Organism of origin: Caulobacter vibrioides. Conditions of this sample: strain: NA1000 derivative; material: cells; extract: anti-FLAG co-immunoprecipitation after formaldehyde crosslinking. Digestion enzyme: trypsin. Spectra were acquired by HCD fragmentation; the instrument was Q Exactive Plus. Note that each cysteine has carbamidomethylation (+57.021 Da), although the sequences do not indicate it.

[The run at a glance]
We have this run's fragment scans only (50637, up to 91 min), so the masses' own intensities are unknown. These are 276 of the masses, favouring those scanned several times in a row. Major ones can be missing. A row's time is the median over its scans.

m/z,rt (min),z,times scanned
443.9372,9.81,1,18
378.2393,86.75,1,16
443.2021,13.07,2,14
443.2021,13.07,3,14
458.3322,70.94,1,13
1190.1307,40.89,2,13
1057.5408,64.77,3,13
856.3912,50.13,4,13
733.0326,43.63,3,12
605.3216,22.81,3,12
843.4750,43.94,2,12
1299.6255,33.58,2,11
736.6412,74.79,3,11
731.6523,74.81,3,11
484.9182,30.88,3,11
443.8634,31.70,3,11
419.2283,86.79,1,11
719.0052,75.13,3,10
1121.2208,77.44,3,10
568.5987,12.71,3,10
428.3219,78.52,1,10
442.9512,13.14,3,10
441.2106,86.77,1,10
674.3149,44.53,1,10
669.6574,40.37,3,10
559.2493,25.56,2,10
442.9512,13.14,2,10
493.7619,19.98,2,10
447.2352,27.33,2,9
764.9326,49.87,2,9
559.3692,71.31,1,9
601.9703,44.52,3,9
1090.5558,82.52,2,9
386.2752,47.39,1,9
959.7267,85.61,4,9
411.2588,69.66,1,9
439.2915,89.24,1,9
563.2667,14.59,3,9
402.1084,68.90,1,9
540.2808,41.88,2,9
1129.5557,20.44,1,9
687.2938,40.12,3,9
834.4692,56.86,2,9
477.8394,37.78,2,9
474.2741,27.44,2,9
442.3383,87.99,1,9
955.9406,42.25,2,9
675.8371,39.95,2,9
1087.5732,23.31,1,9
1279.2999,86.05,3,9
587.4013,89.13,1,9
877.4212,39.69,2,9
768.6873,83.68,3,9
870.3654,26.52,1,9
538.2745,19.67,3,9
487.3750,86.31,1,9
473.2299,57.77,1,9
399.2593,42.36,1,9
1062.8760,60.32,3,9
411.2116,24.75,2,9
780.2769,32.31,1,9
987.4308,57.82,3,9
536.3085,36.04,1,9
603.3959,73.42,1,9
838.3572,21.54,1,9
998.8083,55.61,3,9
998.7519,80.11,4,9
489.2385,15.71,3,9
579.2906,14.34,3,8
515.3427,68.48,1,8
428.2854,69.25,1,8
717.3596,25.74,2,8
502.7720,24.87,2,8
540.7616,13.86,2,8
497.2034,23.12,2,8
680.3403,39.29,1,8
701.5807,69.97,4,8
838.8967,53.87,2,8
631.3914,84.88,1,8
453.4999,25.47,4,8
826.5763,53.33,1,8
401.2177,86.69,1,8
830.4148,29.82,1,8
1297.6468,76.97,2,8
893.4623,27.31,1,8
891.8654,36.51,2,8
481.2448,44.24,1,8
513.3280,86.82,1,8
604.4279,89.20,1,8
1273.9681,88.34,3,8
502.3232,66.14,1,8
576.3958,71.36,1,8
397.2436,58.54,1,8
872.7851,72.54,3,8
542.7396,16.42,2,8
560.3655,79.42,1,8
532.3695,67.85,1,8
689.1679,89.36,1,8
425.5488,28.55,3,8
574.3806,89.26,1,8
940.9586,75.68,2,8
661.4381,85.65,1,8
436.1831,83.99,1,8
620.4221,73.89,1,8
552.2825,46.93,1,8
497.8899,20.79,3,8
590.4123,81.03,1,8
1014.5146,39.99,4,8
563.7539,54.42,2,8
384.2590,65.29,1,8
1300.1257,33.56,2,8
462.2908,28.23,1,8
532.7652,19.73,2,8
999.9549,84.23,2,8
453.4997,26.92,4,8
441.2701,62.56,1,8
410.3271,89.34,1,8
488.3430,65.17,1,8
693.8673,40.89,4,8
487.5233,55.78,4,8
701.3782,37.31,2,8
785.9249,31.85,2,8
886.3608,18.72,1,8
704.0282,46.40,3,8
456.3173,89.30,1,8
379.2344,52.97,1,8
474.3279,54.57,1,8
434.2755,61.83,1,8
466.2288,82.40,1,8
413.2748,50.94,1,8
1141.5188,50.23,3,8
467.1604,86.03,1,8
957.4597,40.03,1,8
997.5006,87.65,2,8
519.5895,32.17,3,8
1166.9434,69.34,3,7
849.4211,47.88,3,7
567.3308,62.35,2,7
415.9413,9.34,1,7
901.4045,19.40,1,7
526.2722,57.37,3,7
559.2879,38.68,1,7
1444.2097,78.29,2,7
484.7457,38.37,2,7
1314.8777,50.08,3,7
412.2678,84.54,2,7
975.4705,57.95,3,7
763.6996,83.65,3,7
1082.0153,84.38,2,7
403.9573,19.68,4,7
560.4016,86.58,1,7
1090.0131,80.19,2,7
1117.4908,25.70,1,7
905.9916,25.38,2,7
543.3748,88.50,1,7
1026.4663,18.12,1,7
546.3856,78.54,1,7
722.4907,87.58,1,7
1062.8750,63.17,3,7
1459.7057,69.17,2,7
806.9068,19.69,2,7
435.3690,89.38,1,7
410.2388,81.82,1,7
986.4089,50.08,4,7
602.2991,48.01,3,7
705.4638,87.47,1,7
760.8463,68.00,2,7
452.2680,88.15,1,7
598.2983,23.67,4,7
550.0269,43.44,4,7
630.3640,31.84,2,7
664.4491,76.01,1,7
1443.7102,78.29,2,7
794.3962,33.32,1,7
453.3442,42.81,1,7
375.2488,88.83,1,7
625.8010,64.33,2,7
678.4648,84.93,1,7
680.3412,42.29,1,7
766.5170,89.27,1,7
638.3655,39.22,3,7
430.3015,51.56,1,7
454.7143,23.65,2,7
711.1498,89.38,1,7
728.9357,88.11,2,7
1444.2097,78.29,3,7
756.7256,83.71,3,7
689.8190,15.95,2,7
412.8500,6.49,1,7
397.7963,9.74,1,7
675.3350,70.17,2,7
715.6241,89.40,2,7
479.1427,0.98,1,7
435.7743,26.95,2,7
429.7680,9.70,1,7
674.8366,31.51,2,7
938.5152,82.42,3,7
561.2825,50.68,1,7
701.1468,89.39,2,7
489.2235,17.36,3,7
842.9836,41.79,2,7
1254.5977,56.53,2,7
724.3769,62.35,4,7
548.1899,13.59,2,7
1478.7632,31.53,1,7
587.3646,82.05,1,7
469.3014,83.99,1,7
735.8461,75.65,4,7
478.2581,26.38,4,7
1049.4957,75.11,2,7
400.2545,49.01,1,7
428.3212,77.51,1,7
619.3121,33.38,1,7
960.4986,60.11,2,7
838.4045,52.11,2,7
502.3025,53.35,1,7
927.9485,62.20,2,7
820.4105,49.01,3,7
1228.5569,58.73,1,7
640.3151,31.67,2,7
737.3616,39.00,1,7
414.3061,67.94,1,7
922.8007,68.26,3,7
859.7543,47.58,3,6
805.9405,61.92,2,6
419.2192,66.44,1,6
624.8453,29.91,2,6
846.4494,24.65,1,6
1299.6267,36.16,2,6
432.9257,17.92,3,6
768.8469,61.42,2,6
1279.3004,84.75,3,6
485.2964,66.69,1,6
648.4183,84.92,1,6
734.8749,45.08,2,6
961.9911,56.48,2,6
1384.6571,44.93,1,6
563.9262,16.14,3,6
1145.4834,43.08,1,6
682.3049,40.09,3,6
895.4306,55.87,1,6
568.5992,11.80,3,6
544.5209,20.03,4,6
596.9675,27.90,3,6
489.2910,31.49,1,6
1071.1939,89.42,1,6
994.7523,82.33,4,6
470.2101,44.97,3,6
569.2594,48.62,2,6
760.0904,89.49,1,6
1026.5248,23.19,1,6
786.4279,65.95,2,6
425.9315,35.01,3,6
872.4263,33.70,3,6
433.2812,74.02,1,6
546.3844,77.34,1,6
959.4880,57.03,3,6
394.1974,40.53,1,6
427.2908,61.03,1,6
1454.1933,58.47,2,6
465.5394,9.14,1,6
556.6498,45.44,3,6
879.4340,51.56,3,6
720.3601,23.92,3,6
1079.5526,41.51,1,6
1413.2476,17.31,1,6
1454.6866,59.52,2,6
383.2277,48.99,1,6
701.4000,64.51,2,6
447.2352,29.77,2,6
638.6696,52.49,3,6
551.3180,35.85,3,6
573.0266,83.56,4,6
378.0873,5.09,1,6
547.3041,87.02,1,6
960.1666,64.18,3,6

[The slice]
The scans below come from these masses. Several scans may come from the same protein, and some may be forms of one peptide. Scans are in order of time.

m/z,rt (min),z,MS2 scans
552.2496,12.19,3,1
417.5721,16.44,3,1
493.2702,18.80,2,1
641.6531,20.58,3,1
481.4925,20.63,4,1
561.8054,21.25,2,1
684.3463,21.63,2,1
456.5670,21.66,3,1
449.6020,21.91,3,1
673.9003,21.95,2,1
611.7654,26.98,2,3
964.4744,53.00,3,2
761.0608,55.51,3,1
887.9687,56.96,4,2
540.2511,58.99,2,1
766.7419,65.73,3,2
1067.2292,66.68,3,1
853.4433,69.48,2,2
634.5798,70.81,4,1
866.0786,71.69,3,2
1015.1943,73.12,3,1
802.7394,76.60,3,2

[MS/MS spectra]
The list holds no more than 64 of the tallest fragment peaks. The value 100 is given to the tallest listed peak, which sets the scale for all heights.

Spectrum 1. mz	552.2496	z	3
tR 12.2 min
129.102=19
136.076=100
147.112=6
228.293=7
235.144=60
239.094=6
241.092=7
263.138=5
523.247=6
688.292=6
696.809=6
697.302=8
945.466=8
Interpretation: YVEGTCPHCKFEK
ID confidence: high
Matched peaks: 147.112 is y1, 945.466 is y7, 696.809 is y11++, 263.138 is b2, 129.102 is y1-H2O, 688.292 is y11-NH3++, 235.144 is a2, 523.247 is PHCK internal, 136.076 is imm(Y)

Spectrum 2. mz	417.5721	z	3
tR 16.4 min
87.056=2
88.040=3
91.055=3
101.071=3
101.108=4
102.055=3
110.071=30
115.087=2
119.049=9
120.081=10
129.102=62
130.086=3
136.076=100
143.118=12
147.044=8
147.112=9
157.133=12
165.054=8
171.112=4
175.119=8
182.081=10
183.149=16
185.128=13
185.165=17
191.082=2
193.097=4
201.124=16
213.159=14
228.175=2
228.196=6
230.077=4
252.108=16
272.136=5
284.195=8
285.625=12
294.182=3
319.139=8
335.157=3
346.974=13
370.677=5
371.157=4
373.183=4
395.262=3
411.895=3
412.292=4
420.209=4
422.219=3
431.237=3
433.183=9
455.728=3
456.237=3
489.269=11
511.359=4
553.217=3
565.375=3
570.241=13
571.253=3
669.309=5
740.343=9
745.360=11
Interpretation: KVLAVAVHNHY
ID confidence: very high
Matched peaks: 182.081 is y1, 319.139 is y2, 433.183 is y3, 570.241 is y4, 285.625 is y4++, 669.309 is y5, 335.157 is y5++, 740.343 is y6, 370.677 is y6++, 420.209 is y7++, 455.728 is y8++, 412.292 is b4, 511.359 is b5, 553.217 is y4-NH3, 395.262 is b4-NH3, 565.375 is b6-NH3, 101.108 is a1, 411.895 is parent-NH3+++, 143.118 is AV-CO internal, 157.133 is LA-CO internal, 171.112 is AV internal, 185.128 is LA internal, 185.165 is VL-CO internal, 213.159 is VL internal, 252.108 is HN internal, 284.195 is VLA internal, 87.056 is imm(N), 110.071 is imm(H), 136.076 is imm(Y)

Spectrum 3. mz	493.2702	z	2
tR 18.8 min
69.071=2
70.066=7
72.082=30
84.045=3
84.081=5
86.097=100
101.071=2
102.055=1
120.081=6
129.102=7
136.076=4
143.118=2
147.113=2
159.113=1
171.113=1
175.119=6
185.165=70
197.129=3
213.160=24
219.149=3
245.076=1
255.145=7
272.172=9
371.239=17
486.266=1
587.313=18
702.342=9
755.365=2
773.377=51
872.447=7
Interpretation: IVADTDVPR
ID confidence: very high
Matched peaks: 175.119 is y1, 272.172 is y2, 371.239 is y3, 486.266 is y4, 587.313 is y5, 702.342 is y6, 773.377 is y7, 872.447 is y8, 213.160 is b2, 255.145 is y2-NH3, 755.365 is y7-H2O, 185.165 is a2, 143.118 is VA-CO internal, 171.113 is VA internal, 197.129 is VP internal, 70.066 is imm(P), 72.082 is imm(V), 86.097 is imm(L/I)

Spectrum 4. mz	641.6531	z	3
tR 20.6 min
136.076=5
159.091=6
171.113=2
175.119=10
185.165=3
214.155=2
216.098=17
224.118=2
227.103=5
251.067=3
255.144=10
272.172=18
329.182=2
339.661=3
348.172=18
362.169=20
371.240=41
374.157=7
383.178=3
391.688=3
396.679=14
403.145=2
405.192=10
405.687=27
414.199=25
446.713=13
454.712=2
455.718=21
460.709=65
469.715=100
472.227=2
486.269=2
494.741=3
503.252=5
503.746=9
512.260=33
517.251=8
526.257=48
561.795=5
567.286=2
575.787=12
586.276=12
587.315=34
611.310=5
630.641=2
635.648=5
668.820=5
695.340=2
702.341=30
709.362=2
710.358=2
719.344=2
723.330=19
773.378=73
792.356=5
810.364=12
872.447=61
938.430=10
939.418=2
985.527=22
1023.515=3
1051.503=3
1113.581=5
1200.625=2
Compared with scan 3, this peptide measures about 937.41 Da heavier. Shared peaks include that scan's y1, y2, y3, y4, y5, y6, y7 and y8.
Interpretation: WRNEHSQIVADTDVPR
ID confidence: very high
Matched peaks: 175.119 is y1, 272.172 is y2, 371.240 is y3, 486.269 is y4, 587.315 is y5, 702.341 is y6, 773.378 is y7, 872.447 is y8, 985.527 is y9, 1113.581 is y10, 1200.625 is y11, 586.276 is b4, 723.330 is b5, 362.169 is b5++, 810.364 is b6, 405.687 is b6++, 938.430 is b7, 469.715 is b7++, 1051.503 is b8, 526.257 is b8++, 575.787 is b9++, 611.310 is b10++, 668.820 is b11++, 719.344 is b12++, 255.144 is y2-NH3, 792.356 is b6-H2O, 396.679 is b6-H2O++, 460.709 is b7-H2O++, 517.251 is b8-H2O++, 695.340 is a5, 1023.515 is a8, 635.648 is parent-H2O+++, 171.113 is VA internal, 216.098 is SQ internal, 329.182 is SQI internal, 403.145 is ADTD internal, 159.091 is imm(W)

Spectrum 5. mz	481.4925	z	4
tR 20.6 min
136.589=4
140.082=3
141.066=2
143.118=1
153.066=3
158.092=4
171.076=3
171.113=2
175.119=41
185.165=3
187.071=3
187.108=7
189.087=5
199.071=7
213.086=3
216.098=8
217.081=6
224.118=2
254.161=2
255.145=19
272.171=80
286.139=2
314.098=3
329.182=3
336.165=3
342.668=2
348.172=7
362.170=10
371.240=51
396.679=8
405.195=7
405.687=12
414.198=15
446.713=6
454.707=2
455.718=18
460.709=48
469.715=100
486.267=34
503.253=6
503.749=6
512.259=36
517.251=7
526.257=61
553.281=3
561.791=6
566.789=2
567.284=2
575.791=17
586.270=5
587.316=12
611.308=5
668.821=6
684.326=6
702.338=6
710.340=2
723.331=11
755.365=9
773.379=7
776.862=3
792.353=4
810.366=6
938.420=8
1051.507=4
The same neutral mass as scan 4, at another charge and at about the same time. The peaks in common include scan 4's b11++, y1, y2, y3, y4, y5, y6 and y7.
Interpretation: WRNEHSQIVADTDVPR
ID confidence: very high
Matched peaks: 175.119 is y1, 272.171 is y2, 136.589 is y2++, 371.240 is y3, 486.267 is y4, 587.316 is y5, 702.338 is y6, 773.379 is y7, 586.270 is b4, 723.331 is b5, 362.170 is b5++, 810.366 is b6, 405.687 is b6++, 938.420 is b7, 469.715 is b7++, 1051.507 is b8, 526.257 is b8++, 575.791 is b9++, 611.308 is b10++, 668.821 is b11++, 776.862 is b13++, 158.092 is y1-NH3, 254.161 is y2-H2O, 255.145 is y2-NH3, 684.326 is y6-H2O, 342.668 is y6-H2O++, 755.365 is y7-H2O, 792.353 is b6-H2O, 396.679 is b6-H2O++, 460.709 is b7-H2O++, 517.251 is b8-H2O++, 566.789 is b9-H2O++, 710.340 is b12-H2O++, 143.118 is VA-CO internal, 171.113 is VA internal, 187.071 is AD internal, 189.087 is DT-CO internal, 199.071 is DT-H2O internal, 216.098 is SQ internal, 217.081 is DT internal, 286.139 is VAD internal, 329.182 is SQI internal

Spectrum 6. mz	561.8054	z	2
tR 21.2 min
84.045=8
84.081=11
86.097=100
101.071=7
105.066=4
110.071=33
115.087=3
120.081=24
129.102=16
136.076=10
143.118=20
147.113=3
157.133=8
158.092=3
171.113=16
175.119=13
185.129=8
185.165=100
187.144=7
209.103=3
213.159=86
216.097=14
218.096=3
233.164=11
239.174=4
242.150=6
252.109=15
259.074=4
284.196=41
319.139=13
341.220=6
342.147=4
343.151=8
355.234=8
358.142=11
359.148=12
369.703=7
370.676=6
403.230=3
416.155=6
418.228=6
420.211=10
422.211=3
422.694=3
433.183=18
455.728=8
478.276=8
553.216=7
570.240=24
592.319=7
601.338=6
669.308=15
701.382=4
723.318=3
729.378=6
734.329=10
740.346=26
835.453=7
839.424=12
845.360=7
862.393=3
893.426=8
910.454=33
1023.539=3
Against scan 2, this peptide measures about 128.10 Da lighter. The peaks in common include scan 2's y2, y3, y4, y5, y6, y6++, y7++ and y8++. Shifted by that mass: scan 2's b4 to 284.196 (b3 here).
Interpretation: VLAVAVHNHY
ID confidence: very high
Matched peaks: 319.139 is y2, 433.183 is y3, 570.240 is y4, 669.308 is y5, 740.346 is y6, 370.676 is y6++, 420.211 is y7++, 910.454 is y8, 455.728 is y8++, 1023.539 is y9, 213.159 is b2, 284.196 is b3, 416.155 is y3-NH3, 553.216 is y4-NH3, 723.318 is y6-NH3, 893.426 is y8-NH3, 185.165 is a2, 143.118 is AV-CO internal, 157.133 is LA-CO internal, 171.113 is AV internal, 185.129 is LA internal, 242.150 is AVA internal, 252.109 is HN internal, 341.220 is AVAV internal, 355.234 is LAVA internal, 422.211 is AVHN internal, 86.097 is imm(L/I), 110.071 is imm(H), 136.076 is imm(Y)

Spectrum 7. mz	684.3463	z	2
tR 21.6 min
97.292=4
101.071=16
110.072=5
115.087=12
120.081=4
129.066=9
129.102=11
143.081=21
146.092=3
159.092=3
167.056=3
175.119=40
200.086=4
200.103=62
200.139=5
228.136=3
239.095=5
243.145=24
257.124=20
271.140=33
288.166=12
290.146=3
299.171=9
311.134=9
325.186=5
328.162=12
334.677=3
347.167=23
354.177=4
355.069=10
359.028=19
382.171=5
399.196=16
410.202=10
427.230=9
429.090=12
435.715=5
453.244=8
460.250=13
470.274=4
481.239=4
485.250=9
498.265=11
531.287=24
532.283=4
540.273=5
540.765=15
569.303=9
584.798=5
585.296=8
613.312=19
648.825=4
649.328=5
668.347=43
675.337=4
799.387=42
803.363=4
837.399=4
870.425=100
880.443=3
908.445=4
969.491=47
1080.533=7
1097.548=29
Interpretation: AAGAQVAMHAIGDR
ID confidence: very high
Matched peaks: 175.119 is y1, 290.146 is y2, 347.167 is y3, 460.250 is y4, 531.287 is y5, 668.347 is y6, 799.387 is y7, 870.425 is y8, 435.715 is y8++, 969.491 is y9, 485.250 is y9++, 1097.548 is y10, 584.798 is y11++, 613.312 is y12++, 648.825 is y13++, 143.081 is b2, 200.103 is b3, 271.140 is b4, 399.196 is b5, 498.265 is b6, 569.303 is b7, 837.399 is b9, 908.445 is b10, 1080.533 is y10-NH3, 540.273 is y10-H2O++, 540.765 is y10-NH3++, 382.171 is b5-NH3, 481.239 is b6-NH3, 410.202 is b9-H2O++, 115.087 is a2, 243.145 is a4, 470.274 is a6, 880.443 is a10, 675.337 is parent-H2O++, 129.066 is AG internal, 200.139 is QV-CO internal, 228.136 is QV internal, 257.124 is GAQ internal, 299.171 is AQV internal, 328.162 is AGAQ internal, 101.071 is imm(Q), 110.072 is imm(H), 649.328 is y13++ iso1

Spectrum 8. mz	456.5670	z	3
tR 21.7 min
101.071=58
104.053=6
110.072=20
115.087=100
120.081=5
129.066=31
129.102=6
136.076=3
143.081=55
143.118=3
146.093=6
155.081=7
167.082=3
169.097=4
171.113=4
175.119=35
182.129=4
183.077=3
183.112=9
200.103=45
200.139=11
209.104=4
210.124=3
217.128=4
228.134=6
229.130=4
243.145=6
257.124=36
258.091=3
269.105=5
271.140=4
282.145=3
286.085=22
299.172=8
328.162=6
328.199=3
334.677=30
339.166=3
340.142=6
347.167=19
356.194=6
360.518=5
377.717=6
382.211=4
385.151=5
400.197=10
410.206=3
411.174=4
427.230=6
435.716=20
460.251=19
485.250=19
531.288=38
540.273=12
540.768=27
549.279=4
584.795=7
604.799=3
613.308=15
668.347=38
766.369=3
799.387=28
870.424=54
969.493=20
The same neutral mass as scan 7, at another charge and at about the same time. Shared peaks include that scan's y6, y7, y8, y8++, y9, y9++, y11++ and y12++.
Interpretation: AAGAQVAMHAIGDR
ID confidence: very high
Matched peaks: 175.119 is y1, 347.167 is y3, 460.251 is y4, 531.288 is y5, 668.347 is y6, 334.677 is y6++, 799.387 is y7, 400.197 is y7++, 870.424 is y8, 435.716 is y8++, 969.493 is y9, 485.250 is y9++, 549.279 is y10++, 584.795 is y11++, 613.308 is y12++, 143.081 is b2, 200.103 is b3, 271.140 is b4, 540.273 is y10-H2O++, 540.768 is y10-NH3++, 604.799 is y12-NH3++, 115.087 is a2, 243.145 is a4, 129.066 is AG internal, 143.118 is VA-CO internal, 171.113 is VA internal, 200.139 is QV-CO internal, 209.104 is HA internal, 228.134 is QV internal, 257.124 is GAQ internal, 269.105 is MH internal, 299.172 is AQV internal, 328.162 is AGAQ internal, 340.142 is AMH internal, 356.194 is GAQV internal, 101.071 is imm(Q), 104.053 is imm(M), 110.072 is imm(H)

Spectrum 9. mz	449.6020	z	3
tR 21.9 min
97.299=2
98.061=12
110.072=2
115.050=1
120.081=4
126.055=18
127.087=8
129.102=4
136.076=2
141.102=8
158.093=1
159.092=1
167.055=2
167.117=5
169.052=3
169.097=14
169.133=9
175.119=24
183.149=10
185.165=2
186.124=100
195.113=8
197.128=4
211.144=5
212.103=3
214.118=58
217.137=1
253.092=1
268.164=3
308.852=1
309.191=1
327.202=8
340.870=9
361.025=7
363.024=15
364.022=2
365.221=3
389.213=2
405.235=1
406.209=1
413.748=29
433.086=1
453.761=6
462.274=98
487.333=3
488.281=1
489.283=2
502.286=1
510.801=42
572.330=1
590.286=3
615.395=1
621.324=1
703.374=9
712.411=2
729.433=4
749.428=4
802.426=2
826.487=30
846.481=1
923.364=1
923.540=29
Interpretation: NVIPPPNQALKR
ID confidence: very high
Matched peaks: 175.119 is y1, 487.333 is y4, 615.395 is y5, 729.433 is y6, 365.221 is y6++, 826.487 is y7, 413.748 is y7++, 923.540 is y8, 462.274 is y8++, 510.801 is y9++, 340.870 is y9+++, 214.118 is b2, 327.202 is b3, 158.093 is y1-NH3, 712.411 is y6-NH3, 405.235 is y7-NH3++, 453.761 is y8-NH3++, 502.286 is y9-NH3++, 309.191 is b3-H2O, 186.124 is a2, 167.117 is PP-CO internal, 183.149 is IP-CO internal, 195.113 is PP internal, 211.144 is IP internal, 212.103 is PN internal, 406.209 is PPPN internal

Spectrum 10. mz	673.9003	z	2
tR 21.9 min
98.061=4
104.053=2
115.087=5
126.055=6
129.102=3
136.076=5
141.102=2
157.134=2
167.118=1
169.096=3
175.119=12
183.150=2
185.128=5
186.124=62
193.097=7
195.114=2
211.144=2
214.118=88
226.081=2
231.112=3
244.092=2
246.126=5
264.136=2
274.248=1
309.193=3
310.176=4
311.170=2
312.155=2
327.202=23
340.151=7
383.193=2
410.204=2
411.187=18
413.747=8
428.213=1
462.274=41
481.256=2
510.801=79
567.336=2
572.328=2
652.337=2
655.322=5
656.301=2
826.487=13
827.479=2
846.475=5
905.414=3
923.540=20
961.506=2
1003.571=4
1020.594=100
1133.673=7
The same neutral mass as scan 9, at another charge and at about the same time. The peaks in common include scan 9's b2, b3, y1, y7, y7++, y8, y8++ and y9++.
Interpretation: NVIPPPNQALKR
ID confidence: high
Matched peaks: 175.119 is y1, 826.487 is y7, 413.747 is y7++, 923.540 is y8, 462.274 is y8++, 1020.594 is y9, 510.801 is y9++, 1133.673 is y10, 214.118 is b2, 327.202 is b3, 1003.571 is y9-NH3, 309.193 is b3-H2O, 310.176 is b3-NH3, 186.124 is a2, 157.134 is AL-CO internal, 167.118 is PP-CO internal, 183.150 is IP-CO internal, 185.128 is AL internal, 195.114 is PP internal, 211.144 is IP internal

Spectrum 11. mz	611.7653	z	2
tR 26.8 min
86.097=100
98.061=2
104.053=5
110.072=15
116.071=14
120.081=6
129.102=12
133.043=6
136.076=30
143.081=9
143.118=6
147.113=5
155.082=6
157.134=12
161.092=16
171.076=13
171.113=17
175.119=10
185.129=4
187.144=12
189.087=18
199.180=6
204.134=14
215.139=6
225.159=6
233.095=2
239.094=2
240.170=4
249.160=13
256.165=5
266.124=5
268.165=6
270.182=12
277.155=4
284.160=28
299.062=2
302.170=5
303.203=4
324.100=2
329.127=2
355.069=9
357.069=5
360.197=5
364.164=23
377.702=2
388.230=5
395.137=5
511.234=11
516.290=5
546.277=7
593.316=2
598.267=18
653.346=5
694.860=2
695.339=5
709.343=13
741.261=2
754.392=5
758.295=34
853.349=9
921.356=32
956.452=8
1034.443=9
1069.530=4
Interpretation: STLYCSFCGK
ID confidence: very high
Matched peaks: 147.113 is y1, 204.134 is y2, 364.164 is y3, 511.234 is y4, 598.267 is y5, 758.295 is y6, 921.356 is y7, 1034.443 is y8, 189.087 is b2, 302.170 is b3, 129.102 is y1-H2O, 171.076 is b2-H2O, 284.160 is b3-H2O, 161.092 is a2, 187.144 is TL-CO internal, 215.139 is TL internal, 249.160 is LY-CO internal, 277.155 is LY internal, 324.100 is YC internal, 395.137 is CSF internal, 86.097 is imm(L/I), 120.081 is imm(F), 133.043 is imm(C(cam)), 136.076 is imm(Y)

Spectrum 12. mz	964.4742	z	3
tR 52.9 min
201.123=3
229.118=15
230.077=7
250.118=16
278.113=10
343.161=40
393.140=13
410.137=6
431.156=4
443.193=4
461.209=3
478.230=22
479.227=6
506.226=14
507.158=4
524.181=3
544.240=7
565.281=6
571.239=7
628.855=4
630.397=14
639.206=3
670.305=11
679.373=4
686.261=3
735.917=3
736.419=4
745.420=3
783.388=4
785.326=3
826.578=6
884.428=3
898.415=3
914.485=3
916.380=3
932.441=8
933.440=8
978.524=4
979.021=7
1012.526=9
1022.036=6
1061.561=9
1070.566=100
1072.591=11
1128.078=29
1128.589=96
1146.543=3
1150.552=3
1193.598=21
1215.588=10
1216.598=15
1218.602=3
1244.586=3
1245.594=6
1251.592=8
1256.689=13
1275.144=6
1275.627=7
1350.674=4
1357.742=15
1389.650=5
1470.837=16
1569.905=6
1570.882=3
Interpretation: IDNYMDPSGAEEVLTKGPQTDATGLIR
ID confidence: very high
Matched peaks: 630.397 is y6, 745.420 is y7, 1128.589 is y11, 1256.689 is y12, 628.855 is y12++, 1357.742 is y13, 679.373 is y13++, 1470.837 is y14, 735.917 is y14++, 1569.905 is y15, 914.485 is y17++, 978.524 is y19++, 1022.036 is y20++, 1070.566 is y21++, 1128.078 is y22++, 1193.598 is y23++, 1275.144 is y24++, 1389.650 is y26++, 229.118 is b2, 343.161 is b3, 506.226 is b4, 1061.561 is y21-H2O++, 201.123 is a2, 478.230 is a4, 230.077 is DN internal, 250.118 is NY-CO internal, 278.113 is NY internal, 393.140 is DNY internal, 410.137 is YMD internal, 431.156 is MDPS internal, 524.181 is DNYM internal, 571.239 is PSGAEE internal, 736.419 is y14++ iso1, 979.021 is y19++ iso1

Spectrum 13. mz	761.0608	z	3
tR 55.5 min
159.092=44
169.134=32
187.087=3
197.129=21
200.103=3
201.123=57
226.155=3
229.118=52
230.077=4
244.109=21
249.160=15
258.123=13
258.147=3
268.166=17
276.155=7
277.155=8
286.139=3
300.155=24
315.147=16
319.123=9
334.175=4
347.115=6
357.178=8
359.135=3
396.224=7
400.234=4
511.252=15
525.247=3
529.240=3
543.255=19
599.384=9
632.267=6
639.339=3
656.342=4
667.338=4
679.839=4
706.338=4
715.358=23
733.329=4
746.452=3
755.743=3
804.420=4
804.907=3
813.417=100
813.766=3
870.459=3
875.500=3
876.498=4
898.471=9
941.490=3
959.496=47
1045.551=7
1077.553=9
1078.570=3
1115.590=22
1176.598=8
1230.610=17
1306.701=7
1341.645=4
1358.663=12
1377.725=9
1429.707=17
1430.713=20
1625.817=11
Interpretation: DLAWGIPVAQDGVPRPGFEEK
ID confidence: very high
Matched peaks: 276.155 is y2, 706.338 is y6, 959.496 is y8, 1115.590 is y10, 1230.610 is y11, 1358.663 is y12, 679.839 is y12++, 1429.707 is y13, 715.358 is y13++, 1625.817 is y15, 813.417 is y15++, 898.471 is y17++, 229.118 is b2, 300.155 is b3, 543.255 is b5, 656.342 is b6, 258.147 is y2-H2O, 941.490 is y8-H2O, 1341.645 is y12-NH3, 804.907 is y15-NH3++, 525.247 is b5-H2O, 201.123 is a2, 169.134 is PV-CO internal, 197.129 is PV internal, 200.103 is AQ internal, 244.109 is WG internal, 258.123 is AW internal, 268.166 is GIP internal, 315.147 is AWG internal, 396.224 is PVAQ internal, 511.252 is PVAQD internal, 159.092 is imm(W), 1430.713 is y13 iso1
Another precursor seems to contribute: IYGLDNVQAGEMLEFPKAGVK, 3+, precursor 760.39. Ions: 277.155 is b2, 334.175 is b3, 599.384 is y6, 746.452 is y7, 875.500 is y8

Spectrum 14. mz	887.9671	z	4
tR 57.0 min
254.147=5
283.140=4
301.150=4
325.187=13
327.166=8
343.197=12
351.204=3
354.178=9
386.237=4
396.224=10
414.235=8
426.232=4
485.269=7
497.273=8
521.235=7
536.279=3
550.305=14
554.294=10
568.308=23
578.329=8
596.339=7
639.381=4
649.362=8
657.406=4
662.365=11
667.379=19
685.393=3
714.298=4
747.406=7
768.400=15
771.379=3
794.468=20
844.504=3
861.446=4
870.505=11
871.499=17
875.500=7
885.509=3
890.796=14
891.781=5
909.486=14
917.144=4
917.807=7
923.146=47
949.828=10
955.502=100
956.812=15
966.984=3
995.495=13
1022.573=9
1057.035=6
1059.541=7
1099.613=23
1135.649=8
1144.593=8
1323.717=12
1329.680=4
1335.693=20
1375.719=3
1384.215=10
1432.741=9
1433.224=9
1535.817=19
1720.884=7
Interpretation: AGITAATVPPPGGDILKGPDGQPDGMLIDHAQALVR
ID confidence: high
Matched peaks: 657.406 is y6, 794.468 is y7, 909.486 is y8, 1022.573 is y9, 1135.649 is y10, 1323.717 is y12, 662.365 is y12++, 1535.817 is y14, 768.400 is y14++, 1720.884 is y16, 966.984 is y18++, 995.495 is y19++, 1059.541 is y20++, 1335.693 is y26++, 890.796 is y26+++, 1384.215 is y27++, 923.146 is y27+++, 1432.741 is y28++, 955.502 is y28+++, 343.197 is b4, 414.235 is b5, 485.269 is b6, 685.393 is b8, 325.187 is b4-H2O, 396.224 is b5-H2O, 568.308 is b7-H2O, 667.379 is b8-H2O, 386.237 is a5, 283.140 is GQP internal, 521.235 is PPPGGD internal

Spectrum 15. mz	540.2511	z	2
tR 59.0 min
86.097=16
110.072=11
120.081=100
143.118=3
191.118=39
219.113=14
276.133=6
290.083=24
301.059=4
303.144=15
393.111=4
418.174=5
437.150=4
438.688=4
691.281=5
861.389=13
Interpretation: AFGLSWDHF
ID confidence: very high
Matched peaks: 303.144 is y2, 418.174 is y3, 691.281 is y5, 861.389 is y7, 219.113 is b2, 276.133 is b3, 191.118 is a2, 86.097 is imm(L/I), 110.072 is imm(H), 120.081 is imm(F)

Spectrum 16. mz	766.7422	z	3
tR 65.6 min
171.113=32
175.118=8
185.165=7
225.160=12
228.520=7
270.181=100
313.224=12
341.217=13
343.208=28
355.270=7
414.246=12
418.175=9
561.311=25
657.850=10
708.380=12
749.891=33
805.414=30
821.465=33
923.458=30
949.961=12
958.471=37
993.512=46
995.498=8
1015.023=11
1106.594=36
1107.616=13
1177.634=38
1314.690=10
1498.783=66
Interpretation: LGVIASMQPSHAIGDLFFAPAR
ID confidence: very high
Matched peaks: 175.118 is y1, 343.208 is y3, 414.246 is y4, 561.311 is y5, 708.380 is y6, 821.465 is y7, 993.512 is y9, 1106.594 is y10, 1177.634 is y11, 1314.690 is y12, 657.850 is y12++, 1498.783 is y14, 749.891 is y14++, 958.471 is y18++, 1015.023 is y19++, 171.113 is b2, 270.181 is b3, 805.414 is y15-NH3++, 949.961 is y18-NH3++, 341.217 is GVIA internal, 418.175 is ASMQ internal

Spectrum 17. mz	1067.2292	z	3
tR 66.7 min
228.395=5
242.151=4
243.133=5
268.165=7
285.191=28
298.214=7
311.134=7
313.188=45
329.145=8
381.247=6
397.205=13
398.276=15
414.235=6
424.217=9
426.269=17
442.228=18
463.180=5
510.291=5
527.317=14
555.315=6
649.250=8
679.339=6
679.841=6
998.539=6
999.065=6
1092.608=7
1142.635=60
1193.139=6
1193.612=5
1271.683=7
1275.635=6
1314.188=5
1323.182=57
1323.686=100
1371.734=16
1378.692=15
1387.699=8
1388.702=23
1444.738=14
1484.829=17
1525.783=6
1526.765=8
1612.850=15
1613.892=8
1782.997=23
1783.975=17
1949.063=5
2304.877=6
Interpretation: GAALLEPYSDADTLGLQLTQPEQGLALMKR
ID confidence: high
Matched peaks: 1142.635 is y10, 1371.734 is y12, 1484.829 is y13, 1782.997 is y16, 999.065 is y18++, 1193.139 is y22++, 1323.182 is y24++, 1387.699 is y25++, 313.188 is b4, 426.269 is b5, 555.315 is b6, 1314.188 is y24-H2O++, 1378.692 is y25-H2O++, 285.191 is a4, 398.276 is a5, 527.317 is a6, 242.151 is LQ internal, 243.133 is LE internal, 298.214 is ALL internal, 463.180 is PYSD internal, 649.250 is PYSDAD internal, 1323.686 is y24++ iso1

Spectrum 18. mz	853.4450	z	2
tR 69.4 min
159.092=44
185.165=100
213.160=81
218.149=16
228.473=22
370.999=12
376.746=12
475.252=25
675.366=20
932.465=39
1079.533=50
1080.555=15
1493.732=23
Interpretation: LVLDWFEQSLGAEAK
ID confidence: high
Matched peaks: 218.149 is y2, 475.252 is y5, 675.366 is y7, 932.465 is y9, 1079.533 is y10, 1493.732 is y13, 213.160 is b2, 185.165 is a2, 159.092 is imm(W)

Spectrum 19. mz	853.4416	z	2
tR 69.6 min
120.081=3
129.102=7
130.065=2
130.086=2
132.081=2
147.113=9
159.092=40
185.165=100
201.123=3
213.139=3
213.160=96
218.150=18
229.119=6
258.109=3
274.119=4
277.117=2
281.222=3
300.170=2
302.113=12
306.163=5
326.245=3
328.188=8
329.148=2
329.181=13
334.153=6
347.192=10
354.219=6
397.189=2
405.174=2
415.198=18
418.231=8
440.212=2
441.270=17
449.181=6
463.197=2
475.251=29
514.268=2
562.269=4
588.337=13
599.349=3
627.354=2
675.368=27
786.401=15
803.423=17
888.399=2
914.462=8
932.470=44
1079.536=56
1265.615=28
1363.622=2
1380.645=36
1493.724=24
Same precursor as scan 18 and at about the same time. The peaks in common include scan 18's b2, y2, y5, y7, y9, y10 and y13.
Interpretation: LVLDWFEQSLGAEAK
ID confidence: very high
Matched peaks: 147.113 is y1, 218.150 is y2, 347.192 is y3, 418.231 is y4, 475.251 is y5, 588.337 is y6, 675.368 is y7, 803.423 is y8, 932.470 is y9, 1079.536 is y10, 1265.615 is y11, 1380.645 is y12, 1493.724 is y13, 213.160 is b2, 326.245 is b3, 441.270 is b4, 627.354 is b5, 129.102 is y1-H2O, 130.086 is y1-NH3, 201.123 is y2-NH3, 329.181 is y3-H2O, 786.401 is y8-NH3, 914.462 is y9-H2O, 1363.622 is y12-NH3, 185.165 is a2, 229.119 is LD internal, 258.109 is EQ internal, 274.119 is DW-CO internal, 277.117 is FE internal, 302.113 is DW internal, 328.188 is VLD internal, 329.148 is GAEA internal, 334.153 is WF internal, 405.174 is FEQ internal, 415.198 is LDW internal, 449.181 is DWF internal, 463.197 is WFE internal, 514.268 is VLDW internal, 562.269 is LDWF internal, 120.081 is imm(F), 159.092 is imm(W)

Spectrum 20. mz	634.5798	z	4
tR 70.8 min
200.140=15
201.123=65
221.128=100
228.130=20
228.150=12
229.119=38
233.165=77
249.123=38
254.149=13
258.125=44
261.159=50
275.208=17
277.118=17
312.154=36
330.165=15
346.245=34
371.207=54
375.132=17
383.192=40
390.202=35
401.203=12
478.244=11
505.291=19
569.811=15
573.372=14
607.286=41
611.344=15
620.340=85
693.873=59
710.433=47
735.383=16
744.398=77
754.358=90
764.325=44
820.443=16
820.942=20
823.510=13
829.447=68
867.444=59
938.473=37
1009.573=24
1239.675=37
Interpretation: LFEMENIGLTFTEDALHQVAKK selected as M+1
ID confidence: very high
Matched peaks: 275.208 is y2, 346.245 is y3, 573.372 is y5, 710.433 is y6, 823.510 is y7, 1009.573 is y9, 505.291 is y9++, 569.811 is y10++, 1239.675 is y11, 620.340 is y11++, 693.873 is y12++, 744.398 is y13++, 829.447 is y15++, 261.159 is b2, 390.202 is b3, 764.325 is b6, 611.344 is y11-H2O++, 735.383 is y13-H2O++, 820.443 is y15-H2O++, 820.942 is y15-NH3++, 233.165 is a2, 200.140 is AK internal, 221.128 is TF-CO internal, 249.123 is TF internal, 277.118 is FE internal, 375.132 is MEN internal

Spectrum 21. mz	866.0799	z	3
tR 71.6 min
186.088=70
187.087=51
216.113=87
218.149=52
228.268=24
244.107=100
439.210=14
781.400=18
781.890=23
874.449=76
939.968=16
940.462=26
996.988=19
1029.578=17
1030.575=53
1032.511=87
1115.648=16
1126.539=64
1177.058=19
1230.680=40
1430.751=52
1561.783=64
Interpretation: GWTGMANMSVMAEDLSLLRDEAAK
ID confidence: high
Matched peaks: 218.149 is y2, 1115.648 is y10, 1230.680 is y11, 1430.751 is y13, 1561.783 is y14, 781.400 is y14++, 874.449 is y16++, 939.968 is y17++, 996.988 is y18++, 1032.511 is y19++, 1126.539 is y21++, 1177.058 is y22++, 244.107 is b2, 216.113 is a2, 186.088 is AN internal, 940.462 is y17++ iso1

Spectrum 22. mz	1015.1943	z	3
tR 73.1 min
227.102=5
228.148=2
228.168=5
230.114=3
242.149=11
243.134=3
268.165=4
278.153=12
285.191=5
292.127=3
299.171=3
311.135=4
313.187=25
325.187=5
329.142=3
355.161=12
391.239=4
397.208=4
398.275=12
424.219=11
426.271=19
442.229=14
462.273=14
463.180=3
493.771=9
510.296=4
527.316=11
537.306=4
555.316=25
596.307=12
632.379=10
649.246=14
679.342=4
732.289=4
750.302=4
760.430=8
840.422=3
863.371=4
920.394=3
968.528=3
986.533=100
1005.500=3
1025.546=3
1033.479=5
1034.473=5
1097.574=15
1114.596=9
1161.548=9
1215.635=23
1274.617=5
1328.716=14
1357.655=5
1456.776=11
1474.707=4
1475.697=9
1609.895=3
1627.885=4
Compared with scan 17, this peptide measures about 156.10 Da lighter. Shared peaks include scan 17's b4, b5 and b6. Moved by the same mass: scan 17's y10 to 986.533 (y9 here), y12 to 1215.635 (y11 here), y13 to 1328.716 (y12 here).
Interpretation: GAALLEPYSDADTLGLQLTQPEQGLALMK
ID confidence: very high
Matched peaks: 278.153 is y2, 391.239 is y3, 462.273 is y4, 632.379 is y6, 760.430 is y7, 986.533 is y9, 493.771 is y9++, 1114.596 is y10, 1215.635 is y11, 1328.716 is y12, 1456.776 is y13, 313.187 is b4, 426.271 is b5, 555.316 is b6, 1474.707 is b15, 968.528 is y9-H2O, 1097.574 is y10-NH3, 537.306 is b6-H2O, 285.191 is a4, 398.275 is a5, 527.316 is a6, 227.102 is EP internal, 230.114 is TQ internal, 242.149 is LQ internal, 243.134 is LE internal, 299.171 is GLQ internal, 355.161 is QPE internal, 463.180 is PYSD internal, 596.307 is PEQGLA internal, 649.246 is PYSDAD internal

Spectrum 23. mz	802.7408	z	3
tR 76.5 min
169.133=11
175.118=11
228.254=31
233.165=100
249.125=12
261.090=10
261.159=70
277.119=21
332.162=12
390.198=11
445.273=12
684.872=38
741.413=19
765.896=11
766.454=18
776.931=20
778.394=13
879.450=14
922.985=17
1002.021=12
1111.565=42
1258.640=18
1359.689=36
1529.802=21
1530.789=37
Interpretation: LFEMENIGLTFTEDALHQVAK
ID confidence: high
Matched peaks: 445.273 is y4, 766.454 is y7, 1111.565 is y10, 1258.640 is y11, 1359.689 is y12, 1529.802 is y14, 261.159 is b2, 390.198 is b3, 233.165 is a2, 249.125 is TF internal, 261.090 is EM internal, 277.119 is FE internal

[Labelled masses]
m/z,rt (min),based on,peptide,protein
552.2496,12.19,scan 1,YVEGTCPHCKFEK,metG
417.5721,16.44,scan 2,KVLAVAVHNHY,clpX
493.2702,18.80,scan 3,IVADTDVPR,Metal-dependent hydrolase (A0A0H3C7L1)
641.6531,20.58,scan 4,WRNEHSQIVADTDVPR,Metal-dependent hydrolase (A0A0H3C7L1)
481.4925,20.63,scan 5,WRNEHSQIVADTDVPR,Metal-dependent hydrolase (A0A0H3C7L1)
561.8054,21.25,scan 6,VLAVAVHNHY,clpX
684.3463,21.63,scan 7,AAGAQVAMHAIGDR,Metal-dependent hydrolase (A0A0H3C7L1)
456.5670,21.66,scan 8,AAGAQVAMHAIGDR,Metal-dependent hydrolase (A0A0H3C7L1)
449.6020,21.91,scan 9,NVIPPPNQALKR,Metal-dependent hydrolase (A0A0H3C7L1)
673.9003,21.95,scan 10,NVIPPPNQALKR,Metal-dependent hydrolase (A0A0H3C7L1)
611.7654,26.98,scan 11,STLYCSFCGK,clpX
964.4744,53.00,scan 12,IDNYMDPSGAEEVLTKGPQTDATGLIR,Metal-dependent hydrolase (A0A0H3C7L1)
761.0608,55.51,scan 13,DLAWGIPVAQDGVPRPGFEEK,metG
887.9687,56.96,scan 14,AGITAATVPPPGGDILKGPDGQPDGMLIDHAQALVR,Metal-dependent hydrolase (A0A0H3C7L1)
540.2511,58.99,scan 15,AFGLSWDHF,metG
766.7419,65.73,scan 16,LGVIASMQPSHAIGDLFFAPAR,Metal-dependent hydrolase (A0A0H3C7L1)
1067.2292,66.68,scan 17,GAALLEPYSDADTLGLQLTQPEQGLALMKR,Metal-dependent hydrolase (A0A0H3C7L1)
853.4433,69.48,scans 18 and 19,LVLDWFEQSLGAEAK,Metal-dependent hydrolase (A0A0H3C7L1)
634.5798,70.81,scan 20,LFEMENIGLTFTEDALHQVAKK selected as M+1,clpX
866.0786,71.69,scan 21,GWTGMANMSVMAEDLSLLRDEAAK,Metal-dependent hydrolase (A0A0H3C7L1)
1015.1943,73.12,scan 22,GAALLEPYSDADTLGLQLTQPEQGLALMK,Metal-dependent hydrolase (A0A0H3C7L1)
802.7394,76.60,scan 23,LFEMENIGLTFTEDALHQVAK,clpX

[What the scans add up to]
- Scans 1, 13 and 15: 3 peptides of Methionine--tRNA ligase (metG, B8H5U4). These scans cover residues 84-92, 138-150 and 234-254 of its 569 residues.
- Scans 2, 6, 11, 20 and 23: 5 peptides of ATP-dependent Clp protease ATP-binding subunit ClpX (clpX, B8GX14). These scans cover residues 11-20, 85-95 and 337-358 of its 420 residues.
- Scans 3, 4, 5, 7, 8, 9, 10, 12, 14, 16, 17, 18, 19, 21 and 22: 11 peptides of Metal-dependent hydrolase (CCNA_00695, A0A0H3C7L1). These scans cover residues 175-222, 236-259, 266-292, 308-337, 340-353, 357-371, 375-390 and 394-415 of its 544 residues.